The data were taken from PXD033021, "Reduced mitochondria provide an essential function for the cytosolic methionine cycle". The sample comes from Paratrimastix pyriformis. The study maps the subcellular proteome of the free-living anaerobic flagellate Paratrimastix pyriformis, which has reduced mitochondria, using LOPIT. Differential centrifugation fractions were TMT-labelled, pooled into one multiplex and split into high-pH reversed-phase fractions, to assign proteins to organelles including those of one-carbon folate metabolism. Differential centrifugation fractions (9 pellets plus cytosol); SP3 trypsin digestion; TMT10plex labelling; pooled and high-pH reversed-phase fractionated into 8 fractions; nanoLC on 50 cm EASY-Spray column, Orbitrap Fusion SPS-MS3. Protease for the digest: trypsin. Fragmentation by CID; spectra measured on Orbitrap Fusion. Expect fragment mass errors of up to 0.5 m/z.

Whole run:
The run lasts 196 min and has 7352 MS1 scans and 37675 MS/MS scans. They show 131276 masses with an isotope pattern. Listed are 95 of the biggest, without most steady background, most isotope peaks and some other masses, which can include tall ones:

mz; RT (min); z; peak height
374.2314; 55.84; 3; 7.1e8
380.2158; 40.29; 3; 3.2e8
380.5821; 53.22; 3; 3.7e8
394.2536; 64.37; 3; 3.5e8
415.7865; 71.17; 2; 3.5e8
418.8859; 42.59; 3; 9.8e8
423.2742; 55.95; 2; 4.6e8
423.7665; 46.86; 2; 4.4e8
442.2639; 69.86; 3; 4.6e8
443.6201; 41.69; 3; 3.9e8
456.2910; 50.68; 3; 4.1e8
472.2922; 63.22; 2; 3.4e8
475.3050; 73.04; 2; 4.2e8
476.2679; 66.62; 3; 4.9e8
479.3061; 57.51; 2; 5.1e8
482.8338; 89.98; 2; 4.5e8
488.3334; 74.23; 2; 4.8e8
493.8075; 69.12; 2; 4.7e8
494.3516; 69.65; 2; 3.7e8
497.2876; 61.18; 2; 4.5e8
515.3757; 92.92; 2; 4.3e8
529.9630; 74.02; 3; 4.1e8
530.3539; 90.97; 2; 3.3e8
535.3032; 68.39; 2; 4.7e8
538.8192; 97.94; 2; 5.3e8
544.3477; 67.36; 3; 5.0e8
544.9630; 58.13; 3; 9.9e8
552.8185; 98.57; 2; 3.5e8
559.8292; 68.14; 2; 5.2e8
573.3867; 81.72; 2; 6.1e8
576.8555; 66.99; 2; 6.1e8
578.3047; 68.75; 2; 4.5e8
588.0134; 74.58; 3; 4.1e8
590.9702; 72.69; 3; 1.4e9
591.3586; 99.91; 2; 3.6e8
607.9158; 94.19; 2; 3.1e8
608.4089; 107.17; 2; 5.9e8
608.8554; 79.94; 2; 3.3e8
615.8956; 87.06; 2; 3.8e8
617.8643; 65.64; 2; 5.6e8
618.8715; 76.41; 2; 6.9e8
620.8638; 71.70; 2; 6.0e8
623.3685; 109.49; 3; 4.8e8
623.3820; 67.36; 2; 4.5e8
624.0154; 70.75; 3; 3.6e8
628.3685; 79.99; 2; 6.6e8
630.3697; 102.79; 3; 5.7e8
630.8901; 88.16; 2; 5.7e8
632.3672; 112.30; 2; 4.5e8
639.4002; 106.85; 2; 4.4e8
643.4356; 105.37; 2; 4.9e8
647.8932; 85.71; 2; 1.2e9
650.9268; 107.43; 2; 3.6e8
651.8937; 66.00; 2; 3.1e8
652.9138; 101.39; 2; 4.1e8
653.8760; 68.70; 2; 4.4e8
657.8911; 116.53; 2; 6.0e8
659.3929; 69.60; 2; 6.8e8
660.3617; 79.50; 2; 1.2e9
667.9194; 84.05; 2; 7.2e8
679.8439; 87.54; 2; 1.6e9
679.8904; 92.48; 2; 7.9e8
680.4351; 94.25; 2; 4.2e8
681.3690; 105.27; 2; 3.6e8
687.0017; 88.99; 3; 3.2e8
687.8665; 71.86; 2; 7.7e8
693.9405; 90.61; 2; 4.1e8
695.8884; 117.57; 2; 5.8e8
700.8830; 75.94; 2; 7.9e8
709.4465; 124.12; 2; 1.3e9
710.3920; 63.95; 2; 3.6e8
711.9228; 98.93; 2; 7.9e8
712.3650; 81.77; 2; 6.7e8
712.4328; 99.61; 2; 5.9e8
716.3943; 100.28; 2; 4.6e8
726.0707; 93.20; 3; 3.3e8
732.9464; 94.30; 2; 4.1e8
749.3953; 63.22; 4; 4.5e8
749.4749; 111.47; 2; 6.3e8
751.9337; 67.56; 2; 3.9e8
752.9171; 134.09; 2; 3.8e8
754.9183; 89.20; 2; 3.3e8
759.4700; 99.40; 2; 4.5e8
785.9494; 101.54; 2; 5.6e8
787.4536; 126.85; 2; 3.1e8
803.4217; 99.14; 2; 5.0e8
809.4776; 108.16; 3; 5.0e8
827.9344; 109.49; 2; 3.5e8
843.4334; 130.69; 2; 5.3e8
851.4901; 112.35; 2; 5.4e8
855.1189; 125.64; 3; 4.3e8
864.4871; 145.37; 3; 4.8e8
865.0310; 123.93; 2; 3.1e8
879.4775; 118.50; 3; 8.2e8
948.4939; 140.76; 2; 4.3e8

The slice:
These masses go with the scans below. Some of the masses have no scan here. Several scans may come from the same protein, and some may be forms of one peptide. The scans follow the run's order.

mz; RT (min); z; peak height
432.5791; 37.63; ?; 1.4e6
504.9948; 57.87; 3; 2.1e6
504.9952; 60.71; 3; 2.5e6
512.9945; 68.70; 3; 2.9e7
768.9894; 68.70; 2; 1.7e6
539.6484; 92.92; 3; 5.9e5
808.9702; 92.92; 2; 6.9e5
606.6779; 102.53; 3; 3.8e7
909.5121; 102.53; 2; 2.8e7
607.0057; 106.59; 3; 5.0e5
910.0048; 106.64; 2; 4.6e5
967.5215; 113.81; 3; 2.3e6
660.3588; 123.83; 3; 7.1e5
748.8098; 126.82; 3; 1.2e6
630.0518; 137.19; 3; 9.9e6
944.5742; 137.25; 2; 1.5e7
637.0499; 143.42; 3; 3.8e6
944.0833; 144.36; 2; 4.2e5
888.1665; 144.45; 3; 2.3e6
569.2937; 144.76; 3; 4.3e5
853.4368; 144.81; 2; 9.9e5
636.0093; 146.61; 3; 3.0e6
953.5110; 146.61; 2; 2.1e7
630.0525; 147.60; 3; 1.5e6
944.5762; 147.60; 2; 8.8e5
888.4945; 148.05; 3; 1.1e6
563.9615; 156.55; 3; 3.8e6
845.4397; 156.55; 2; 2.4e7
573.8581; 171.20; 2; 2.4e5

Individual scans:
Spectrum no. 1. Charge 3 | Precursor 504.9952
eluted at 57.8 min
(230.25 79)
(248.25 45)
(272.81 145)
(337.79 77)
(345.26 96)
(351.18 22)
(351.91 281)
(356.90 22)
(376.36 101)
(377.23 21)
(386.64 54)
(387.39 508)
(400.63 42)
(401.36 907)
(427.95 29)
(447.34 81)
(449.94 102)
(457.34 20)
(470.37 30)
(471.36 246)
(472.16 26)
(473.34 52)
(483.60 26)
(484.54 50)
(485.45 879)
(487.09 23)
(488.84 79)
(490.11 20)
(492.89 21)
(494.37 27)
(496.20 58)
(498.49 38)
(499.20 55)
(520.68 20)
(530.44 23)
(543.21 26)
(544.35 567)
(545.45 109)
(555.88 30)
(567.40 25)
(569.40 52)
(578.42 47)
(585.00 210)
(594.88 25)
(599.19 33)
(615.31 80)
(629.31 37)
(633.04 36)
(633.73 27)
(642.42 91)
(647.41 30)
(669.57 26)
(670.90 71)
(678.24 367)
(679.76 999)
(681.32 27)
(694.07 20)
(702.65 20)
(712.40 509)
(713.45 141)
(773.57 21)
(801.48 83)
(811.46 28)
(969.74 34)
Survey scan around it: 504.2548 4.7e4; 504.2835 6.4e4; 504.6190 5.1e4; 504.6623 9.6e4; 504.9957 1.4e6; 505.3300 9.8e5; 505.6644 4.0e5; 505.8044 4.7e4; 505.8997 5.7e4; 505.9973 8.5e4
Labelled peaks:
y1+ +K[+229.1629] 376.36
y2+ +A 447.34
y3+ +P 544.35
y3++ 272.81
y4+ +A 615.31
y5+ +P 712.40
y5++ 356.90
y6+ +V 811.46
y7++ +K[+229.1629] 585.00
b1+ +[+229.1629]-N[+0.9840] 345.26
b2++ +K[+229.1629] 351.91
b3+ +V 801.48
b3++ 401.36
b4++ +P 449.94
b5+ +A 969.74
b5++ 485.45
b7++ +PA 569.40
a3+ 773.57
y1+ 13C 377.23
y3+ 13C 545.45
y5+ 13C 713.45
What it could be:
  [+229.1629]-N[+0.9840]K[+229.1629]VPAPAK[+229.1629], probability 99%
Source protein: 60S acidic ribosomal protein P0 (PAPYR_723, A0ABQ8UW67)

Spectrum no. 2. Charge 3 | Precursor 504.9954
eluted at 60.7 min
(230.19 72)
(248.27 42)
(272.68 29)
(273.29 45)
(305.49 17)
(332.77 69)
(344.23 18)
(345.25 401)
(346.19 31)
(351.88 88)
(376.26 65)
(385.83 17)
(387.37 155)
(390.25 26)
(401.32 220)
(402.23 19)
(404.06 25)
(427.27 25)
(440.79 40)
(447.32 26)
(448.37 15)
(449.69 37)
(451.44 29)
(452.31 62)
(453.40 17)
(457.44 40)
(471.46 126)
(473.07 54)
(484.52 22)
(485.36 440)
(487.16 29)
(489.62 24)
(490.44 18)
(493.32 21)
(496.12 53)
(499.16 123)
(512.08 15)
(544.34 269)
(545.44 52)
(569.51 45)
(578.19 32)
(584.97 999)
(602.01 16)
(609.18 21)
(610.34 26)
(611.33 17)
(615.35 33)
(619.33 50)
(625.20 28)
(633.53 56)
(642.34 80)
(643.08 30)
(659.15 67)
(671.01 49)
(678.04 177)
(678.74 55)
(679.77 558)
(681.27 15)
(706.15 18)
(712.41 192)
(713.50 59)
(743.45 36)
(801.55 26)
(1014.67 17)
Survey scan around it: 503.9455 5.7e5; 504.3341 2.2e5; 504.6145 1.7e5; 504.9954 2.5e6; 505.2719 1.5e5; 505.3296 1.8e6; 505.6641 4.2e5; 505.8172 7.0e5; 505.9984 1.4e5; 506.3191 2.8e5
The same precursor as scan 1, but 3 min later. Shared peaks include scan 1's b5++, b7++, y1+, y2+, y3+, y4+, y5+ and y7++.
Labelled peaks:
y1+ +K[+229.1629] 376.26
y2+ +A 447.32
y3+ +P 544.34
y4+ +A 615.35
y5+ +P 712.41
y7++ +K[+229.1629]V 584.97
b1+ +[+229.1629]-N[+0.9840] 345.25
b2++ +K[+229.1629] 351.88
b3+ +V 801.55
b3++ 401.32
b5++ +PA 485.36
b7++ +PA 569.51
prec-H2O+++ 499.16
y3+ 13C 545.44
y5+ 13C 713.50
What it could be:
  [+229.1629]-N[+0.9840]K[+229.1629]VPAPAK[+229.1629], probability 99%
Source protein: 60S acidic ribosomal protein P0 (PAPYR_723, A0ABQ8UW67)

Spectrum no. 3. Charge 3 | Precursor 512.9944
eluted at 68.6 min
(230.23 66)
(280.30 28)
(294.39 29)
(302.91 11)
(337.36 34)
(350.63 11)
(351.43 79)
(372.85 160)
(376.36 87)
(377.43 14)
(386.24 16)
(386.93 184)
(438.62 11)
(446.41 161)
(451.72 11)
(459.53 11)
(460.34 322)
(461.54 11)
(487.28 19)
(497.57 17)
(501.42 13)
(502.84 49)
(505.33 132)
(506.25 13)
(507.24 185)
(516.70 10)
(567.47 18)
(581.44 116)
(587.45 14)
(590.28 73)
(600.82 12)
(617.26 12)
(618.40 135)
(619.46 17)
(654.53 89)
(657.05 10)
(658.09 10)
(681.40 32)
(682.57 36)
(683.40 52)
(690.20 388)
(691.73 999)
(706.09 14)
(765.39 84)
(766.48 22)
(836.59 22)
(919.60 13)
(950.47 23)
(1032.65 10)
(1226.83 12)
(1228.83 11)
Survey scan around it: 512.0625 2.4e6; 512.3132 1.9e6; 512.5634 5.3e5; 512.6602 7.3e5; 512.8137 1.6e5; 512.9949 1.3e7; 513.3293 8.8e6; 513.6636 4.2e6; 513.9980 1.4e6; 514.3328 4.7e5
Labelled peaks:
y1+ +K[+229.1629] 376.36
y2+ +E 505.33
y3+ +I 618.40
y4+ +F 765.39
y5+ +A 836.59
y6+ +N 950.47
b1++ +[+229.1629]-K[+229.1629] 294.39
b2++ +N 351.43
b3++ +A 386.93
b4+ +F 919.60
b4++ 460.34
b6++ +IE 581.44
b2-H2O+ 683.40
prec-H2O+++ 507.24
y1+ 13C 377.43
y2+ 13C 506.25
y3+ 13C 619.46
y4+ 13C 766.48
What it could be:
  [+229.1629]-K[+229.1629]NAFIEK[+229.1629], probability 99%
Source protein: 60S acidic ribosomal protein P0 (PAPYR_723, A0ABQ8UW67)

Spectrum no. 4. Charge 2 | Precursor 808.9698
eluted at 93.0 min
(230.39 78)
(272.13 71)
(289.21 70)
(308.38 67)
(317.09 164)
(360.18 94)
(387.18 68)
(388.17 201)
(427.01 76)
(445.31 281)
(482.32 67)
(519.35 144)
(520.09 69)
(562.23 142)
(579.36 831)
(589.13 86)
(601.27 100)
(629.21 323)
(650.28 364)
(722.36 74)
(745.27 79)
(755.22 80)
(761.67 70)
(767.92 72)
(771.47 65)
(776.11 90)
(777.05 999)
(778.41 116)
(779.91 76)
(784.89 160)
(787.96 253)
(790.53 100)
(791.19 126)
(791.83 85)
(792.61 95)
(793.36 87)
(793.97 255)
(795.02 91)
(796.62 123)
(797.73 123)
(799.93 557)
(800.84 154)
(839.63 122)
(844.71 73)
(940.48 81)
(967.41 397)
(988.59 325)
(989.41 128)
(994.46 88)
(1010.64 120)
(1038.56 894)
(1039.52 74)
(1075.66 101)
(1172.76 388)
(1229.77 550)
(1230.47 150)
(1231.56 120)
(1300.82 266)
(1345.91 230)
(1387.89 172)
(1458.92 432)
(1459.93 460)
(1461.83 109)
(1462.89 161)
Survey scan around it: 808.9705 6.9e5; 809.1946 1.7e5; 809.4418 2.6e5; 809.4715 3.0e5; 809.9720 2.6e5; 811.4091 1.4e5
Labelled peaks:
y2+ +PR 272.13
y4+ +PL 482.32
y5+ +P 579.36
y6+ +A 650.28
y7+ +Q 778.41
y9+ +PL 988.59
y10+ +S 1075.66
y11+ +P 1172.76
y12+ +G 1229.77
y13+ +A 1300.82
b1+ +[+229.1629]-S 317.09
b2+ +A 388.17
b3+ +G 445.31
b5+ +PS 629.21
b7+ +PL 839.63
b8+ +Q 967.41
b9+ +A 1038.56
b12+ +PPL 1345.91
y5-NH3+ 562.23
b3-H2O+ 427.01
a1+ 289.21
a2+ 360.18
a5+ 601.27
prec-H2O++ 799.93
y9+ 13C 989.41
b9+ 13C 1039.52
What it could be:
  [+229.1629]-SAGPSPLQAPPLPR, probability 99%
Source protein: Polycystin cation channel PKD1/PKD2 domain-containing protein (PAPYR_9766, A0ABQ8UA53)

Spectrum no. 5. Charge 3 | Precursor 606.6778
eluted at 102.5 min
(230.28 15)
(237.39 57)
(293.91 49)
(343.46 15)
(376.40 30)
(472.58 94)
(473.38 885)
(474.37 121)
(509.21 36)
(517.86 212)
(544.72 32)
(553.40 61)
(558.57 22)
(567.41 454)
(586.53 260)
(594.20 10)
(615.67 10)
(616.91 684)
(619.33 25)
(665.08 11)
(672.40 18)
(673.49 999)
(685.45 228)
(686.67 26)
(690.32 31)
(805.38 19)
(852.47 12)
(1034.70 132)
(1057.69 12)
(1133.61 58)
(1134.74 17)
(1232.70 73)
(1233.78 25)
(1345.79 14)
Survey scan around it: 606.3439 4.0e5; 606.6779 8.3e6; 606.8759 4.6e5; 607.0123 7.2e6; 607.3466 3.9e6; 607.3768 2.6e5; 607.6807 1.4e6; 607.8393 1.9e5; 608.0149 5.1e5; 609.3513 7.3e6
Labelled peaks:
y1+ +K[+229.1629] 376.40
y2+ +P 473.38
y2++ 237.39
y3+ +I 586.53
y3++ 293.91
y4+ +V 685.45
b3+ +[+229.1629]-AGN 472.58
b4+ +F 619.33
b5+ +A 690.32
b6+ +D 805.38
b8+ +ND 1034.70
b8++ 517.86
b9+ +V 1133.61
b9++ 567.41
b10+ +V 1232.70
b10++ 616.91
b11+ +I 1345.79
b11++ 673.49
b9-H2O++ 558.57
y2+ 13C 474.37
b9+ 13C 1134.74
b10+ 13C 1233.78
What it could be:
  [+229.1629]-AGNFADNDVVIPK[+229.1629], probability 99%
Source protein: 60S acidic ribosomal protein P0 (PAPYR_723, A0ABQ8UW67)

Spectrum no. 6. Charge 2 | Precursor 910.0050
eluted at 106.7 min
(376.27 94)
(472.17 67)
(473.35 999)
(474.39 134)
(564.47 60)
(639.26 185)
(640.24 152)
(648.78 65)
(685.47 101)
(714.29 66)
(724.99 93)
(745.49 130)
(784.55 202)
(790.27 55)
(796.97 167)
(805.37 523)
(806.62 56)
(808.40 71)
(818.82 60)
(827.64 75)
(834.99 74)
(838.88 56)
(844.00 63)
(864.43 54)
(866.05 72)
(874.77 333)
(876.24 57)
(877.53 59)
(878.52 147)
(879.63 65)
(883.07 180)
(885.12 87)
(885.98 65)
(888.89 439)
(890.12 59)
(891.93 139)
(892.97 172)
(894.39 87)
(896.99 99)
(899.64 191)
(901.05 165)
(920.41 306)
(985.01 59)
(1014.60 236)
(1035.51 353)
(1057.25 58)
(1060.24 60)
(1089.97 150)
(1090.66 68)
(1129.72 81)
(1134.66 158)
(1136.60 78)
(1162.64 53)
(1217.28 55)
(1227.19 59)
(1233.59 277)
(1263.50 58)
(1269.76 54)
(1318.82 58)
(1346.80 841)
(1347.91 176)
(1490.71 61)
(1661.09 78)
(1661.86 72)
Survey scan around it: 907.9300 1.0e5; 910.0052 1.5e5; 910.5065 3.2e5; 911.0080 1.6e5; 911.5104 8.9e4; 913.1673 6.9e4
Compared with scan 5, the neutral mass is about 0.98 Da heavier. The peaks in common include that scan's b3+, b6+, y1+, y2+ and y4+.
Labelled peaks:
y1+ +K[+229.1629] 376.27
y2+ +P 473.35
y4+ +VI 685.47
y5+ +V 784.55
y6+ +D 899.64
y7+ +N[+0.9840] 1014.60
y8+ +D 1129.72
b3+ +[+229.1629]-AGN 472.17
b6+ +FAD 805.37
b7+ +N[+0.9840] 920.41
b8+ +D 1035.51
b9+ +V 1134.66
b10+ +V 1233.59
b11+ +I 1346.80
prec-H2O++ 901.05
y2+ 13C 474.39
b11+ 13C 1347.91
What it could be:
  [+229.1629]-AGNFADN[+0.9840]DVVIPK[+229.1629], probability 99%
Source protein: 60S acidic ribosomal protein P0 (PAPYR_723, A0ABQ8UW67)

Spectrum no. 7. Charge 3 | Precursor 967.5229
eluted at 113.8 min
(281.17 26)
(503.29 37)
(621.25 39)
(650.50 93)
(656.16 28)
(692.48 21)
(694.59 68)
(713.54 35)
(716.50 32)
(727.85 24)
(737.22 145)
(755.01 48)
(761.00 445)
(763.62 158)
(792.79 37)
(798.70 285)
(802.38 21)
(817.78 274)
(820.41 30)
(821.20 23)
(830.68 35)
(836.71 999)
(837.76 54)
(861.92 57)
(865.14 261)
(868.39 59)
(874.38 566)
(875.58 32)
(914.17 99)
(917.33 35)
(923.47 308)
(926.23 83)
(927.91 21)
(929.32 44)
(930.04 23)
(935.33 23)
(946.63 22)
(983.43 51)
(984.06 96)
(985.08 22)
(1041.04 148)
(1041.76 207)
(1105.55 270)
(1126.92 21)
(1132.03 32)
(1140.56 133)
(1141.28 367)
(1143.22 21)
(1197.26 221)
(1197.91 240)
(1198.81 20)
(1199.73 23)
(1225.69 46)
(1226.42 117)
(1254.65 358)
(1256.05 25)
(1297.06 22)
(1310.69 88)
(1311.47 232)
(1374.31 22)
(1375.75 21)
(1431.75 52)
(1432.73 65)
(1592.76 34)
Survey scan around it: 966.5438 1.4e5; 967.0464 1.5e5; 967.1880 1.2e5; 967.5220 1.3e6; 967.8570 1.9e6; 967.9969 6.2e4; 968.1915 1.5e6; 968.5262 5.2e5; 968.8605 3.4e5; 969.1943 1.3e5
Labelled peaks:
y2+ +FD 281.17
y6+ 621.25
y7+ +A 692.48
y9+ +GA 820.41
y10+ +D 935.33
b2+ +[+229.1629]-EK[+229.1629] 716.50
b5++ +PK[+229.1629]E 650.50
b10++ 926.23
b12++ +DD 1041.04
b14++ +GA 1105.55
b14+++ 737.22
b15++ +A 1140.56
b15+++ 761.00
b16++ +L 1197.26
b16+++ 798.70
b17++ +G 1225.69
b17+++ 817.78
b18++ +G 1254.65
b18+++ 836.71
b19++ +L 1310.69
b19+++ 874.38
b20+++ +F 923.47
y9-H2O+ 802.38
b7++ or y8+ 763.62
What it could be:
  [+229.1629]-EK[+229.1629]PK[+229.1629]EPEPVEDDGAALGGLFD, probability 99%
Source protein: 60S acidic ribosomal protein P0 (PAPYR_723, A0ABQ8UW67)

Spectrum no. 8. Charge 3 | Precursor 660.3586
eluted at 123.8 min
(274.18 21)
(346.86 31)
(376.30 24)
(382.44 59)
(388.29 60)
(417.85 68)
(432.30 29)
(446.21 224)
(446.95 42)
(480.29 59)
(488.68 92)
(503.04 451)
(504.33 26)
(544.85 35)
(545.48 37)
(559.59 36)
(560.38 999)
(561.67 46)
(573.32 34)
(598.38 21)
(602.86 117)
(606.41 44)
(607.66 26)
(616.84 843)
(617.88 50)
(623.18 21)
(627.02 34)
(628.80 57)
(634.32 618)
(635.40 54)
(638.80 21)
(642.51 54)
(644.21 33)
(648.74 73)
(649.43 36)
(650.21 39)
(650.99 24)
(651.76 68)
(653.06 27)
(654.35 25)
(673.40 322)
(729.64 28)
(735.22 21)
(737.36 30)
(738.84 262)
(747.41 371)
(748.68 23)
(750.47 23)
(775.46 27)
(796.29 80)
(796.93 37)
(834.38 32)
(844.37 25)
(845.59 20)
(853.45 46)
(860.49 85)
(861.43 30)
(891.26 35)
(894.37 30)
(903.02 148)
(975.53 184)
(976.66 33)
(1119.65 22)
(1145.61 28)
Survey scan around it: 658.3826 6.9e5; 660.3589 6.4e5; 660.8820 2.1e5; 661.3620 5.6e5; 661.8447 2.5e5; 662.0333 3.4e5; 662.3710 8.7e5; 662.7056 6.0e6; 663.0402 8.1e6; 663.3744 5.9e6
Labelled peaks:
y2+ +VR 274.18
y3+ +N 388.29
y5+ +MD 634.32
y6+ +L 747.41
y7+ +L 860.49
y8+ +D 975.53
y8++ 488.68
y9++ +L 544.85
y10+ +G 1145.61
y10++ 573.32
y14++ 750.47
b2+ +[+229.1629]-HI 480.29
b7++ 446.21
b8++ +L 503.04
b9+ +D 1119.65
b9++ 560.38
b10++ +L 616.84
b11++ +L 673.40
b12++ +M 738.84
b14++ +DN 853.45
b15++ +V 903.02
y7+ 13C 861.43
y8+ 13C 976.66
What it could be:
  [+229.1629]-HIPDAAGLDLLMDNVR, probability 99%
Source protein: 60S acidic ribosomal protein P0 (PAPYR_723, A0ABQ8UW67)

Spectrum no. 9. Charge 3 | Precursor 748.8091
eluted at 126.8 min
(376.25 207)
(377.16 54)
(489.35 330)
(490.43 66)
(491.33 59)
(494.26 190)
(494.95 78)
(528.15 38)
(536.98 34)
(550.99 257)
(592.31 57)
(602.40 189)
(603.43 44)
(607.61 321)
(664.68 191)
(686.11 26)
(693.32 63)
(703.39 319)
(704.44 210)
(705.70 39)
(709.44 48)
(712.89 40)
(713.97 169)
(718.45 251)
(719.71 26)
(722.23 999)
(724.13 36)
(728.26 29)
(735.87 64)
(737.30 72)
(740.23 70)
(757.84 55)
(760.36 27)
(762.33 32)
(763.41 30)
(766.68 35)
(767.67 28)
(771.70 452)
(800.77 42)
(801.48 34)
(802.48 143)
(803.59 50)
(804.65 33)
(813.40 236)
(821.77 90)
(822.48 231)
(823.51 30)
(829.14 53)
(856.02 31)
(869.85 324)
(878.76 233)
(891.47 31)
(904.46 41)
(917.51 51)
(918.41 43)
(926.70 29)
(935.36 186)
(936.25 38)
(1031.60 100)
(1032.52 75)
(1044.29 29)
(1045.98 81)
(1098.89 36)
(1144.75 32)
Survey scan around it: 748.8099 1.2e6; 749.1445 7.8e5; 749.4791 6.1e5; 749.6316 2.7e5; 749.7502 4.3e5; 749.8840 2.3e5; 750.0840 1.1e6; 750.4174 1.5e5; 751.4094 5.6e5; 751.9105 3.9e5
Labelled peaks:
y1+ +K[+229.1629] 376.25
y2+ +I 489.35
y3+ +L 602.40
y4+ +T 703.39
y5+ +V 802.48
y6+ +D 917.51
y7+ +N 1031.60
y8+ +L 1144.75
b5++ 494.26
b6++ +I 550.99
b7++ +L 607.61
b8++ +N 664.68
b9++ +D 722.23
b10++ +V 771.70
b11++ +T 822.48
b12++ +L 878.76
b13++ +I 935.36
b11-H2O++ or b11-NH3++ 813.40
y1+ 13C 377.16
y2+ 13C 490.43
y3+ 13C 603.43
y5+ 13C 803.59
y7+ 13C 1032.52
What it could be:
  [+229.1629]-K[+229.1629]GTIEILNDVTLIK[+229.1629], probability 99%
Source protein: 60S acidic ribosomal protein P0 (PAPYR_723, A0ABQ8UW67)

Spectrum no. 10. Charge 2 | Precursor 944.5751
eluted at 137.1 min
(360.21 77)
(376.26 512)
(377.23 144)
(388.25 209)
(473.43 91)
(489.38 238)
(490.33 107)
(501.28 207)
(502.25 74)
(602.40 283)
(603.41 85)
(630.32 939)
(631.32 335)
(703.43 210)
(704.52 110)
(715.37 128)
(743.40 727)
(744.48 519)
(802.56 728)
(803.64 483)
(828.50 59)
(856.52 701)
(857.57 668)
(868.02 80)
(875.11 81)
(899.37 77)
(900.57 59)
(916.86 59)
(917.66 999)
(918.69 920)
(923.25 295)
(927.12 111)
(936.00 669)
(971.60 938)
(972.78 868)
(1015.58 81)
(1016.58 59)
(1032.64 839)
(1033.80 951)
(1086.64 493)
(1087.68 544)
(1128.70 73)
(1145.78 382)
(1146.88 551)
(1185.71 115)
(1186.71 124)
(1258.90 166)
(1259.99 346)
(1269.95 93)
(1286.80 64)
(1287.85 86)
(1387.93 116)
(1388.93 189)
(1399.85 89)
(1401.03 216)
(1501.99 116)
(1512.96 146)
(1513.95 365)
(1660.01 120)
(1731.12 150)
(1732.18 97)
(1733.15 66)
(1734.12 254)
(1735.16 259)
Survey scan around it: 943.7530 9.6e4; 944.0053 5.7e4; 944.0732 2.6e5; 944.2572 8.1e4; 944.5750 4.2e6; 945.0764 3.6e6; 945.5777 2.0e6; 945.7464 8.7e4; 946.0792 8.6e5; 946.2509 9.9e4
Compared with scan 9, the neutral mass is about 356.27 Da lighter. The peaks in common include that scan's y1+, y2+, y3+, y4+, y5+ and y6+.
Labelled peaks:
y1+ +K[+229.1629] 376.26
y2+ +I 489.38
y3+ +L 602.40
y4+ +T 703.43
y5+ +V 802.56
y6+ +D 917.66
y7+ +N[+0.9840] 1032.64
y8+ +L 1145.78
y9+ +I 1258.90
y10+ +E 1387.93
b2+ +[+229.1629]-GT 388.25
b3+ +I 501.28
b4+ +E 630.32
b5+ +I 743.40
b6+ +L 856.52
b7+ +N[+0.9840] 971.60
b8+ +D 1086.64
b9+ +V 1185.71
b10+ +T 1286.80
b11+ +L 1399.85
b12+ +I 1512.96
y7-NH3+ 1015.58
y8-NH3+ 1128.70
a2+ 360.21
a3+ 473.43
a5+ 715.37
a6+ 828.50
prec-H2O++ 936.00
y1+ 13C 377.23
y2+ 13C 490.33
b3+ 13C 502.25
y3+ 13C 603.41
b4+ 13C 631.32
y4+ 13C 704.52
y5+ 13C 803.64
y7-NH3+ 13C 1016.58
What it could be:
  [+229.1629]-GTIEILN[+0.9840]DVTLIK[+229.1629], probability 99%
Source protein: 60S acidic ribosomal protein P0 (PAPYR_723, A0ABQ8UW67)

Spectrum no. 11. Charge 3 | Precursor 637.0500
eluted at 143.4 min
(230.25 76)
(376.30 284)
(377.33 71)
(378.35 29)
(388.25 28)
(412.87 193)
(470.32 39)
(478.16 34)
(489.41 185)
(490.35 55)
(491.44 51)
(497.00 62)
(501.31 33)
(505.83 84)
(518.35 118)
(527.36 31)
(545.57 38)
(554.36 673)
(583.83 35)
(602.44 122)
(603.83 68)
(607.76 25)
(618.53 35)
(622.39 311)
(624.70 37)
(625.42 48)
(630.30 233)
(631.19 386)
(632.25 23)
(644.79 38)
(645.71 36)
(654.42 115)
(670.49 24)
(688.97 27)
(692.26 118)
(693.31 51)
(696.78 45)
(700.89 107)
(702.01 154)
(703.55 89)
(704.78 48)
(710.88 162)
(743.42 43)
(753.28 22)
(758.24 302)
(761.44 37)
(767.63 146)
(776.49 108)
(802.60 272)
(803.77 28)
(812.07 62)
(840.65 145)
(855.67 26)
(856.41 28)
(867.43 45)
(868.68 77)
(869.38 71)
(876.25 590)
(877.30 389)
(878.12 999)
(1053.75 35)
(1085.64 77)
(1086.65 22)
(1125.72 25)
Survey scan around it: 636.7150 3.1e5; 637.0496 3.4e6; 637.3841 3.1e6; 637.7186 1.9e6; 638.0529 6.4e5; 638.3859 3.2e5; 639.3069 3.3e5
Labelled peaks: nothing assigned
What it could be: no reliable match

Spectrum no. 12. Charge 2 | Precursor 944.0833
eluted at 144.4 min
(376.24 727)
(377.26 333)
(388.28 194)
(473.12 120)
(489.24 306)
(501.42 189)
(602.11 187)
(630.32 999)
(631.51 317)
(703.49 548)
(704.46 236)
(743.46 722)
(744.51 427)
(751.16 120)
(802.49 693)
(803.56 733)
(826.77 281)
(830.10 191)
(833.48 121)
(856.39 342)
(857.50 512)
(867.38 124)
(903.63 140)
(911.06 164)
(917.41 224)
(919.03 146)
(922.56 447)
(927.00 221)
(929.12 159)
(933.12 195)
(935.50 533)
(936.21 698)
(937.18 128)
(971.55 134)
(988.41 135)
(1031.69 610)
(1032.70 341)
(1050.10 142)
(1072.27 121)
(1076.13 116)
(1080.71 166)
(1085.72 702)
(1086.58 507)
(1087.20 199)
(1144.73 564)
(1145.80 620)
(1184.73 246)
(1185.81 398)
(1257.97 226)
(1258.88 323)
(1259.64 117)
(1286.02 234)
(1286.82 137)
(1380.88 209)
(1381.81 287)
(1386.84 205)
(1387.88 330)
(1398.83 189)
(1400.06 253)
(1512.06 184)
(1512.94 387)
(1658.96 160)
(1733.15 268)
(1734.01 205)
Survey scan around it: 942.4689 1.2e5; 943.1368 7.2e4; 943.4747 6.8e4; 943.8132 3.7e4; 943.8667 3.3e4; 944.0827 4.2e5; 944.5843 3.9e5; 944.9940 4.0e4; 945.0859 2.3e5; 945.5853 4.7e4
Relative to scan 10, this peptide measures about 0.98 Da lighter. Shared peaks include scan 10's b3+, b4+, b5+, b6+, y1+, y2+, y4+ and y5+.
Labelled peaks:
y1+ +K[+229.1629] 376.24
y2+ +I 489.24
y4+ +TL 703.49
y5+ +V 802.49
y7+ +ND 1031.69
y8+ +L 1144.73
y10+ +EI 1386.84
b2+ +[+229.1629]-GT 388.28
b3+ +I 501.42
b4+ +E 630.32
b5+ +I 743.46
b6+ +L 856.39
b8+ +ND 1085.72
b9+ +V 1184.73
b11+ +TL 1398.83
b11-NH3+ 1381.81
prec-H2O++ 935.50
b4+ 13C 631.51
y4+ 13C 704.46
b5+ 13C 744.51
y7+ 13C 1032.70
b8+ 13C 1086.58
What it could be:
  [+229.1629]-GTIEILNDVTLIK[+229.1629], probability 99%
Source protein: 60S acidic ribosomal protein P0 (PAPYR_723, A0ABQ8UW67)

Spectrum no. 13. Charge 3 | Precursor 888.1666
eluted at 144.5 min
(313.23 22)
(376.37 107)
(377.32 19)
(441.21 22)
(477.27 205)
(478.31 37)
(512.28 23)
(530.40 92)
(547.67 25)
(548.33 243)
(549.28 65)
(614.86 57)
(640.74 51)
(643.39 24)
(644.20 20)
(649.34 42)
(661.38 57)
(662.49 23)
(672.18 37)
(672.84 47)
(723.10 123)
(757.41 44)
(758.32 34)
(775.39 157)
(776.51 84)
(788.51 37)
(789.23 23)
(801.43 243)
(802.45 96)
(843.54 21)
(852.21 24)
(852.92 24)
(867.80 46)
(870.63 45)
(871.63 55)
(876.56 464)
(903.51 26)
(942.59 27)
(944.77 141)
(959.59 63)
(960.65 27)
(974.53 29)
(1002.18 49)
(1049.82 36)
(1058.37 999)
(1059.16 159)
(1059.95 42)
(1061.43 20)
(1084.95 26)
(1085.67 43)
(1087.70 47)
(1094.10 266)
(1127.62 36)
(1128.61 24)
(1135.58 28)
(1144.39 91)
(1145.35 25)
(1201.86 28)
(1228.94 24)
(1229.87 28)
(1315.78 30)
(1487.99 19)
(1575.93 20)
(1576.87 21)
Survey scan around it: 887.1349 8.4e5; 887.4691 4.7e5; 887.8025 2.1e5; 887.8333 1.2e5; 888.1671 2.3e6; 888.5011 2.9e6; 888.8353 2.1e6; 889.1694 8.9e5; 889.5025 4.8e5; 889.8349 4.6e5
Labelled peaks:
y1+ +K[+229.1629] 376.37
y2+ +T 477.27
y3+ +A 548.33
y4+ +I 661.38
y5+ +N 775.39
y7+ +AL 959.59
y8+ +Q 1087.70
b6+ 801.43
b9+ +PTQ 1127.62
b10++ +T 614.86
b11+ +S 1315.78
b13+ +FL 1575.93
b13++ 788.51
b16++ +QAL 944.77
b18++ +NI 1058.37
b20++ +AT 1144.39
y3-H2O+ 530.40
y4-H2O+ 643.39
y5-H2O+ 757.41
y6-H2O+ 870.63
y6-NH3+ 871.63
y7-NH3+ 942.59
b11-H2O++ 649.34
b12-H2O++ 723.10
b14-H2O++ 843.54
y1+ 13C 377.32
y2+ 13C 478.31
y3+ 13C 549.28
y4+ 13C 662.49
y5+ 13C 776.51
b6+ 13C 802.45
y7+ 13C 960.65
b9+ 13C 1128.61
b13+ 13C 1576.87
What it could be:
  [+229.1629]-GNTGLEPTQTSFLQALNIATK[+229.1629], probability 99%
Source protein: 60S acidic ribosomal protein P0 (PAPYR_723, A0ABQ8UW67)

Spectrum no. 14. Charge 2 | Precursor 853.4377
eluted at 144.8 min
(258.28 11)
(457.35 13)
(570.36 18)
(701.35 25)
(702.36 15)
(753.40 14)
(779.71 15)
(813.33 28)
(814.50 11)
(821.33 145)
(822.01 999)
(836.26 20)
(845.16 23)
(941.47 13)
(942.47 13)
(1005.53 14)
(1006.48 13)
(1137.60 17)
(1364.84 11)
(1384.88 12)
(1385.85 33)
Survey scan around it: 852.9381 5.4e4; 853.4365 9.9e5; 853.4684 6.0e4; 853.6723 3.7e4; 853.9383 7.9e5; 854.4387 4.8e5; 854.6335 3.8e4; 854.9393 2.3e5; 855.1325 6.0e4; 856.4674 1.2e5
Labelled peaks:
b2+ +[+229.1629]-LN 457.35
b4+ +IM 701.35
b4+ 13C 702.36
What it could be:
  [+229.1629]-LNIMPFFYEM[+15.9949]R, probability 90%
Source protein: 60S acidic ribosomal protein P0 (PAPYR_723, A0ABQ8UW67)

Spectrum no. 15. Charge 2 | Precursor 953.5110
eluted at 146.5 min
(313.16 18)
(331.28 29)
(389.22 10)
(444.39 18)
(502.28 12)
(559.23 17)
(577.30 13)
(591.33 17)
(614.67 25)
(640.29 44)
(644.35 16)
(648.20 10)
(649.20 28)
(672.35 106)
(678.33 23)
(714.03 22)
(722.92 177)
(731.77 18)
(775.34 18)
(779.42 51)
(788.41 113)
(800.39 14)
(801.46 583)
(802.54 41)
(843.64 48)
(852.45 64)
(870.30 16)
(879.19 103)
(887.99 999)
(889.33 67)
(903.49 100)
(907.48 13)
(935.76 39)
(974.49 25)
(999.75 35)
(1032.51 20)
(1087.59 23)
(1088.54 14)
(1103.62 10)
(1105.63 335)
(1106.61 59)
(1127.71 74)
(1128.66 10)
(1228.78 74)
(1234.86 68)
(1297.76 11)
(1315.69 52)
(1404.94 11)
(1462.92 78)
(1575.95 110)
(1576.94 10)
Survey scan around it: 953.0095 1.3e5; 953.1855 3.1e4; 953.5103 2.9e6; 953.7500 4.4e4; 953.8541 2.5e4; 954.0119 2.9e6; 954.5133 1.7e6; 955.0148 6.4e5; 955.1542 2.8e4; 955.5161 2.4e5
Against scan 13, this peptide measures about 756.47 Da lighter. The peaks in common include scan 13's b6+, b9+, b11+ and b13+. Moved by the same mass: scan 13's y8+ to 331.28 (y3+ here).
Labelled peaks:
y3+ +QAL 331.28
y4+ +L 444.39
y6+ +SF 678.33
y7+ +T 779.42
y10+ +PTQ 1105.63
y11+ +E 1234.86
b5+ 672.35
b6+ +E 801.46
b8+ +PT 999.75
b9+ +Q 1127.71
b10+ +T 1228.78
b11+ +S 1315.69
b12+ +F 1462.92
b13+ +L 1575.95
y10-H2O+ 1087.59
b11-H2O+ 1297.76
b6+ 13C 802.54
y10-H2O+ 13C 1088.54
y10+ 13C 1106.61
b9+ 13C 1128.66
b13+ 13C 1576.94
What it could be:
  [+229.1629]-GNTGLEPTQTSFLQAL, probability 99%
Source protein: 60S acidic ribosomal protein P0 (PAPYR_723, A0ABQ8UW67)

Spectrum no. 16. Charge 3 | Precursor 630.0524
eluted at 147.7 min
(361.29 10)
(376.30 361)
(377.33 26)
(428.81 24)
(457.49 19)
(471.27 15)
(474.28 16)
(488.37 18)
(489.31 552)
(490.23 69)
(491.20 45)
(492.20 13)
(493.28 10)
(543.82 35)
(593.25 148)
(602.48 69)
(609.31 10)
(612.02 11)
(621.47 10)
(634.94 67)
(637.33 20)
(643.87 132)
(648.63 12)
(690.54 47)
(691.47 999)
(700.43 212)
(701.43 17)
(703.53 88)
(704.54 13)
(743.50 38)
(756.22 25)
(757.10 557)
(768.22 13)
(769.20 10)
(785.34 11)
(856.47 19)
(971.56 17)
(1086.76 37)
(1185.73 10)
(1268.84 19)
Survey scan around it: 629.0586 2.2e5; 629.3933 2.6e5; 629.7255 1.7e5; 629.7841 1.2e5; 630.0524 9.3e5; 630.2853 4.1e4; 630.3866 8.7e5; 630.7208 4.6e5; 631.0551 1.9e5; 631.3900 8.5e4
Same neutral mass as scan 10, at another charge, but 11 min later. The peaks in common include scan 10's b5+, b7+, b8+, b9+, y1+, y2+, y3+ and y4+.
Labelled peaks:
y1+ +K[+229.1629] 376.30
y2+ +I 489.31
y3+ +L 602.48
y4+ +T 703.53
b5+ 743.50
b6++ +L 428.81
b7+ +N[+0.9840] 971.56
b8+ +D 1086.76
b8++ 543.82
b9+ +V 1185.73
b9++ 593.25
b10++ +T 643.87
b11++ +L 700.43
b12++ +I 757.10
b10-H2O++ 634.94
b11-H2O++ 691.47
y1+ 13C 377.33
y2+ 13C 490.23
y4+ 13C 704.54
What it could be:
  [+229.1629]-GTIEILN[+0.9840]DVTLIK[+229.1629], probability 99%
Source protein: 60S acidic ribosomal protein P0 (PAPYR_723, A0ABQ8UW67)

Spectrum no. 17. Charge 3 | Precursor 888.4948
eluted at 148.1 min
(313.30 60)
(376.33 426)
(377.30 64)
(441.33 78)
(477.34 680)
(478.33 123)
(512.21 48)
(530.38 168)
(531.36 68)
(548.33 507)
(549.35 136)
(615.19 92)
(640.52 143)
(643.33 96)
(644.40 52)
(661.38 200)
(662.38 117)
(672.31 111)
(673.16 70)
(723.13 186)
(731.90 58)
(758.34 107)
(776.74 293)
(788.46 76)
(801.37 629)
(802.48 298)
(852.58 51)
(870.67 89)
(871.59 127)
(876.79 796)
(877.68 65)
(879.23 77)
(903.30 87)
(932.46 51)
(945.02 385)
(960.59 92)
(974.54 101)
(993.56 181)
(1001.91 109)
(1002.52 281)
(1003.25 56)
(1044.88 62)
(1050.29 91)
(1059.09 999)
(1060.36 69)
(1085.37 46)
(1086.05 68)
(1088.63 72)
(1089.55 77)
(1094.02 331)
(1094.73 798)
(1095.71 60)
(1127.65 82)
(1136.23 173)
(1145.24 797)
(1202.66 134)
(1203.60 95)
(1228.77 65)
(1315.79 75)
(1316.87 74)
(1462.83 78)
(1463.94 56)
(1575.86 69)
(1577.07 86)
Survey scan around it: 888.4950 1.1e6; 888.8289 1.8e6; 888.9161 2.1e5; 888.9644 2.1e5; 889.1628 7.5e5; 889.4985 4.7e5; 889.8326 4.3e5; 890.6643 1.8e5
Relative to scan 13, the neutral mass is about 0.98 Da heavier. Recurring here: scan 13's b10++, b11+, b13+, b13++, y1+, y2+, y3+ and y4+.
Labelled peaks:
y1+ +K[+229.1629] 376.33
y2+ +T 477.34
y3+ +A 548.33
y4+ +I 661.38
y7+ +ALN[+0.9840] 960.59
y8+ +Q 1088.63
y15++ 932.46
b5+ 672.31
b6+ +E 801.37
b9+ +PTQ 1127.65
b10+ +T 1228.77
b10++ 615.19
b11+ +S 1315.79
b12+ +F 1462.83
b12++ 731.90
b13+ +L 1575.86
b13++ 788.46
b14++ +Q 852.58
b17++ +ALN[+0.9840] 1001.91
b19++ +IA 1094.02
y3-H2O+ 530.38
y4-H2O+ 643.33
y5-H2O+ 758.34
y6-H2O+ 871.59
b12-H2O++ 723.13
y1+ 13C 377.30
y2+ 13C 478.33
y3+ 13C 549.35
b6+ 13C 802.48
b11+ 13C 1316.87
b12+ 13C 1463.94
What it could be:
  [+229.1629]-GNTGLEPTQTSFLQALN[+0.9840]IATK[+229.1629], probability 85%
  [+229.1629]-GNTGLEPTQTSFLQ[+0.9840]ALNIATK[+229.1629], probability 10%
Source protein: 60S acidic ribosomal protein P0 (PAPYR_723, A0ABQ8UW67)

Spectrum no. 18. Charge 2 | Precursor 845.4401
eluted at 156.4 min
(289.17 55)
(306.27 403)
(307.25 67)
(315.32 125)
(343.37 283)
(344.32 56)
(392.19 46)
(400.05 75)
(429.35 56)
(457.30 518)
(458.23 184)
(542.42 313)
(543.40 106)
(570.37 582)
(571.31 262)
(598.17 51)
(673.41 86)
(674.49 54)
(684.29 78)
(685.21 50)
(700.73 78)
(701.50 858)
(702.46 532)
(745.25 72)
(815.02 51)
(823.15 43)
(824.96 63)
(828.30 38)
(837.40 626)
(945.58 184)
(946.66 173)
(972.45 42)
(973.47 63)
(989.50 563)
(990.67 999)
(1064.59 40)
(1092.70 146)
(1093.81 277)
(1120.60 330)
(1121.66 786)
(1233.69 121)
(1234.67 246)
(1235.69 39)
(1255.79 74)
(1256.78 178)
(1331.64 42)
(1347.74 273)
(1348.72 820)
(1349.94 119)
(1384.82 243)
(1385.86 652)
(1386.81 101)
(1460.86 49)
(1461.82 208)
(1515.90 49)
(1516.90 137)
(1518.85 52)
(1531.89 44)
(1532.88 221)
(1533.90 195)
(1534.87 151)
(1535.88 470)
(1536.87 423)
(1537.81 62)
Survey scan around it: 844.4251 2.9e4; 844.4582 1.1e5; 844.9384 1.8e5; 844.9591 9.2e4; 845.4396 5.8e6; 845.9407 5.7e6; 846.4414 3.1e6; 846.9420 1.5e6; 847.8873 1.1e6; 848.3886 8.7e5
Labelled peaks:
y2+ +MR 306.27
y7+ 989.50
y8+ +M 1120.60
y9+ +I 1233.69
y10+ +N 1347.74
b1+ +[+229.1629]-L 343.37
b2+ +N 457.30
b3+ +I 570.37
b4+ +M 701.50
b6+ +PF 945.58
b7+ +F 1092.70
b8+ +Y 1255.79
b9+ +E 1384.82
b10+ +M 1515.90
y2-NH3+ 289.17
y7-NH3+ 972.45
a1+ 315.32
a2+ 429.35
a3+ 542.42
a4+ 673.41
prec-NH3++ 837.40
b2+ 13C 458.23
b3+ 13C 571.31
What it could be:
  [+229.1629]-LNIMPFFYEMR, probability 99%
Source protein: 60S acidic ribosomal protein P0 (PAPYR_723, A0ABQ8UW67)

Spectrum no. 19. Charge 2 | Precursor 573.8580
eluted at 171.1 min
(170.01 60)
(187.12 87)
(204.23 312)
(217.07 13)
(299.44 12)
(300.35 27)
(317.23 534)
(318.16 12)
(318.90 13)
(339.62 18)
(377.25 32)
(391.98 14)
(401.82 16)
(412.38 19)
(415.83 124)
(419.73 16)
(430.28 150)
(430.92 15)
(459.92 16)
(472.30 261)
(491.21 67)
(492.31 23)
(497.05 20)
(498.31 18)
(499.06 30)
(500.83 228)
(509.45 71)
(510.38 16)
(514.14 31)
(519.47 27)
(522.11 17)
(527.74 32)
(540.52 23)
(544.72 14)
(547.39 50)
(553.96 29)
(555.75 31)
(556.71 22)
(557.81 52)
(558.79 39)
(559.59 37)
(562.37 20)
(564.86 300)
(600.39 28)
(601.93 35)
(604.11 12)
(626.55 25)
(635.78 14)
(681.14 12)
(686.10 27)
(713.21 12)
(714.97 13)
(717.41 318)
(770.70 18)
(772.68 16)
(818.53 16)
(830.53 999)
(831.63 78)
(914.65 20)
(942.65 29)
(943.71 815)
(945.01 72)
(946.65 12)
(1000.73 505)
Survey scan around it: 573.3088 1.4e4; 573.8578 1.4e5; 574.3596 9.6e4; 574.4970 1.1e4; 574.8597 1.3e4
Labelled peaks:
y2+ +GQ 204.23
y3+ +L 317.23
y4+ +I 430.28
y6+ +GL 600.39
b1+ +[+229.1629]-F 377.25
b3+ +GL 547.39
b5+ +GL 717.41
b6+ +I 830.53
b7+ +L 943.71
b8+ +G 1000.73
y2-NH3+ 187.12
a3+ 519.47
prec-H2O++ 564.86
b6+ 13C 831.63
What it could be:
  [+229.1629]-FGLGLILGQ, probability 99%
Source protein: Translocase of outer mitochondrial membrane 40 (PAPYR_2518, A0ABQ8URW3)

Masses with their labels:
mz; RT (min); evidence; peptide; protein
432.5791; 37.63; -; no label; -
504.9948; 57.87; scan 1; [+229.1629]-N[+0.9840]K[+229.1629]VPAPAK[+229.1629]; 60S acidic ribosomal protein P0 (A0ABQ8UW67)
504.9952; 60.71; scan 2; [+229.1629]-N[+0.9840]K[+229.1629]VPAPAK[+229.1629]; 60S acidic ribosomal protein P0 (A0ABQ8UW67)
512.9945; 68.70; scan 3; [+229.1629]-K[+229.1629]NAFIEK[+229.1629]; 60S acidic ribosomal protein P0 (A0ABQ8UW67)
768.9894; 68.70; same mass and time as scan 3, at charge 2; [+229.1629]-K[+229.1629]NAFIEK[+229.1629]; 60S acidic ribosomal protein P0 (A0ABQ8UW67)
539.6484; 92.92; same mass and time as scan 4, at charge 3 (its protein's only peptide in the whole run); [+229.1629]-SAGPSPLQAPPLPR; Polycystin cation channel PKD1/PKD2 domain-containing protein (A0ABQ8UA53) (rests on one peptide)
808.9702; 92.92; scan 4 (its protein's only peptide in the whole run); [+229.1629]-SAGPSPLQAPPLPR; Polycystin cation channel PKD1/PKD2 domain-containing protein (A0ABQ8UA53) (rests on one peptide)
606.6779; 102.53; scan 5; [+229.1629]-AGNFADNDVVIPK[+229.1629]; 60S acidic ribosomal protein P0 (A0ABQ8UW67)
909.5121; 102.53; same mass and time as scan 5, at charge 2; [+229.1629]-AGNFADNDVVIPK[+229.1629]; 60S acidic ribosomal protein P0 (A0ABQ8UW67)
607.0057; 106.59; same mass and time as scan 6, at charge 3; [+229.1629]-AGNFADN[+0.9840]DVVIPK[+229.1629]; 60S acidic ribosomal protein P0 (A0ABQ8UW67)
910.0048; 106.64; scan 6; [+229.1629]-AGNFADN[+0.9840]DVVIPK[+229.1629]; 60S acidic ribosomal protein P0 (A0ABQ8UW67)
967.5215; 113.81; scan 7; [+229.1629]-EK[+229.1629]PK[+229.1629]EPEPVEDDGAALGGLFD; 60S acidic ribosomal protein P0 (A0ABQ8UW67)
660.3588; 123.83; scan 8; [+229.1629]-HIPDAAGLDLLMDNVR; 60S acidic ribosomal protein P0 (A0ABQ8UW67)
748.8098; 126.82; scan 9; [+229.1629]-K[+229.1629]GTIEILNDVTLIK[+229.1629]; 60S acidic ribosomal protein P0 (A0ABQ8UW67)
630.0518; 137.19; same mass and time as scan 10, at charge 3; [+229.1629]-GTIEILN[+0.9840]DVTLIK[+229.1629]; 60S acidic ribosomal protein P0 (A0ABQ8UW67)
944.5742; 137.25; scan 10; [+229.1629]-GTIEILN[+0.9840]DVTLIK[+229.1629]; 60S acidic ribosomal protein P0 (A0ABQ8UW67)
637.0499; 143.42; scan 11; no label; -
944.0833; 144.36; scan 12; [+229.1629]-GTIEILNDVTLIK[+229.1629]; 60S acidic ribosomal protein P0 (A0ABQ8UW67)
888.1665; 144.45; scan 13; [+229.1629]-GNTGLEPTQTSFLQALNIATK[+229.1629]; 60S acidic ribosomal protein P0 (A0ABQ8UW67)
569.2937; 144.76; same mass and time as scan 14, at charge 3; [+229.1629]-LNIMPFFYEM[+15.9949]R; 60S acidic ribosomal protein P0 (A0ABQ8UW67)
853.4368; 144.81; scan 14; [+229.1629]-LNIMPFFYEM[+15.9949]R; 60S acidic ribosomal protein P0 (A0ABQ8UW67)
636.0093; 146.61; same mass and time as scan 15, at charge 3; [+229.1629]-GNTGLEPTQTSFLQAL; 60S acidic ribosomal protein P0 (A0ABQ8UW67)
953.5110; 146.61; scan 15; [+229.1629]-GNTGLEPTQTSFLQAL; 60S acidic ribosomal protein P0 (A0ABQ8UW67)
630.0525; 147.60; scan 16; [+229.1629]-GTIEILN[+0.9840]DVTLIK[+229.1629]; 60S acidic ribosomal protein P0 (A0ABQ8UW67)
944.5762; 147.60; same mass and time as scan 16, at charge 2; [+229.1629]-GTIEILN[+0.9840]DVTLIK[+229.1629]; 60S acidic ribosomal protein P0 (A0ABQ8UW67)
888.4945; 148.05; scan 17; [+229.1629]-GNTGLEPTQTSFLQALN[+0.9840]IATK[+229.1629] (site uncertain); 60S acidic ribosomal protein P0 (A0ABQ8UW67)
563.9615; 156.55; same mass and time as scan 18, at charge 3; [+229.1629]-LNIMPFFYEMR; 60S acidic ribosomal protein P0 (A0ABQ8UW67)
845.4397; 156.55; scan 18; [+229.1629]-LNIMPFFYEMR; 60S acidic ribosomal protein P0 (A0ABQ8UW67)
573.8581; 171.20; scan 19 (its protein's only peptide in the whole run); [+229.1629]-FGLGLILGQ; Translocase of outer mitochondrial membrane 40 (A0ABQ8URW3) (rests on one peptide)

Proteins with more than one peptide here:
- Scans 1, 2, 3, 5, 6, 7, 8, 9, 10, 12, 13, 14, 15, 16, 17 and 18: 10 peptides of 60S acidic ribosomal protein P0 (PAPYR_723, A0ABQ8UW67). These scans cover residues 14-20, 71-86, 108-149, 152-165, 181-191 and 293-313 of its 313 residues.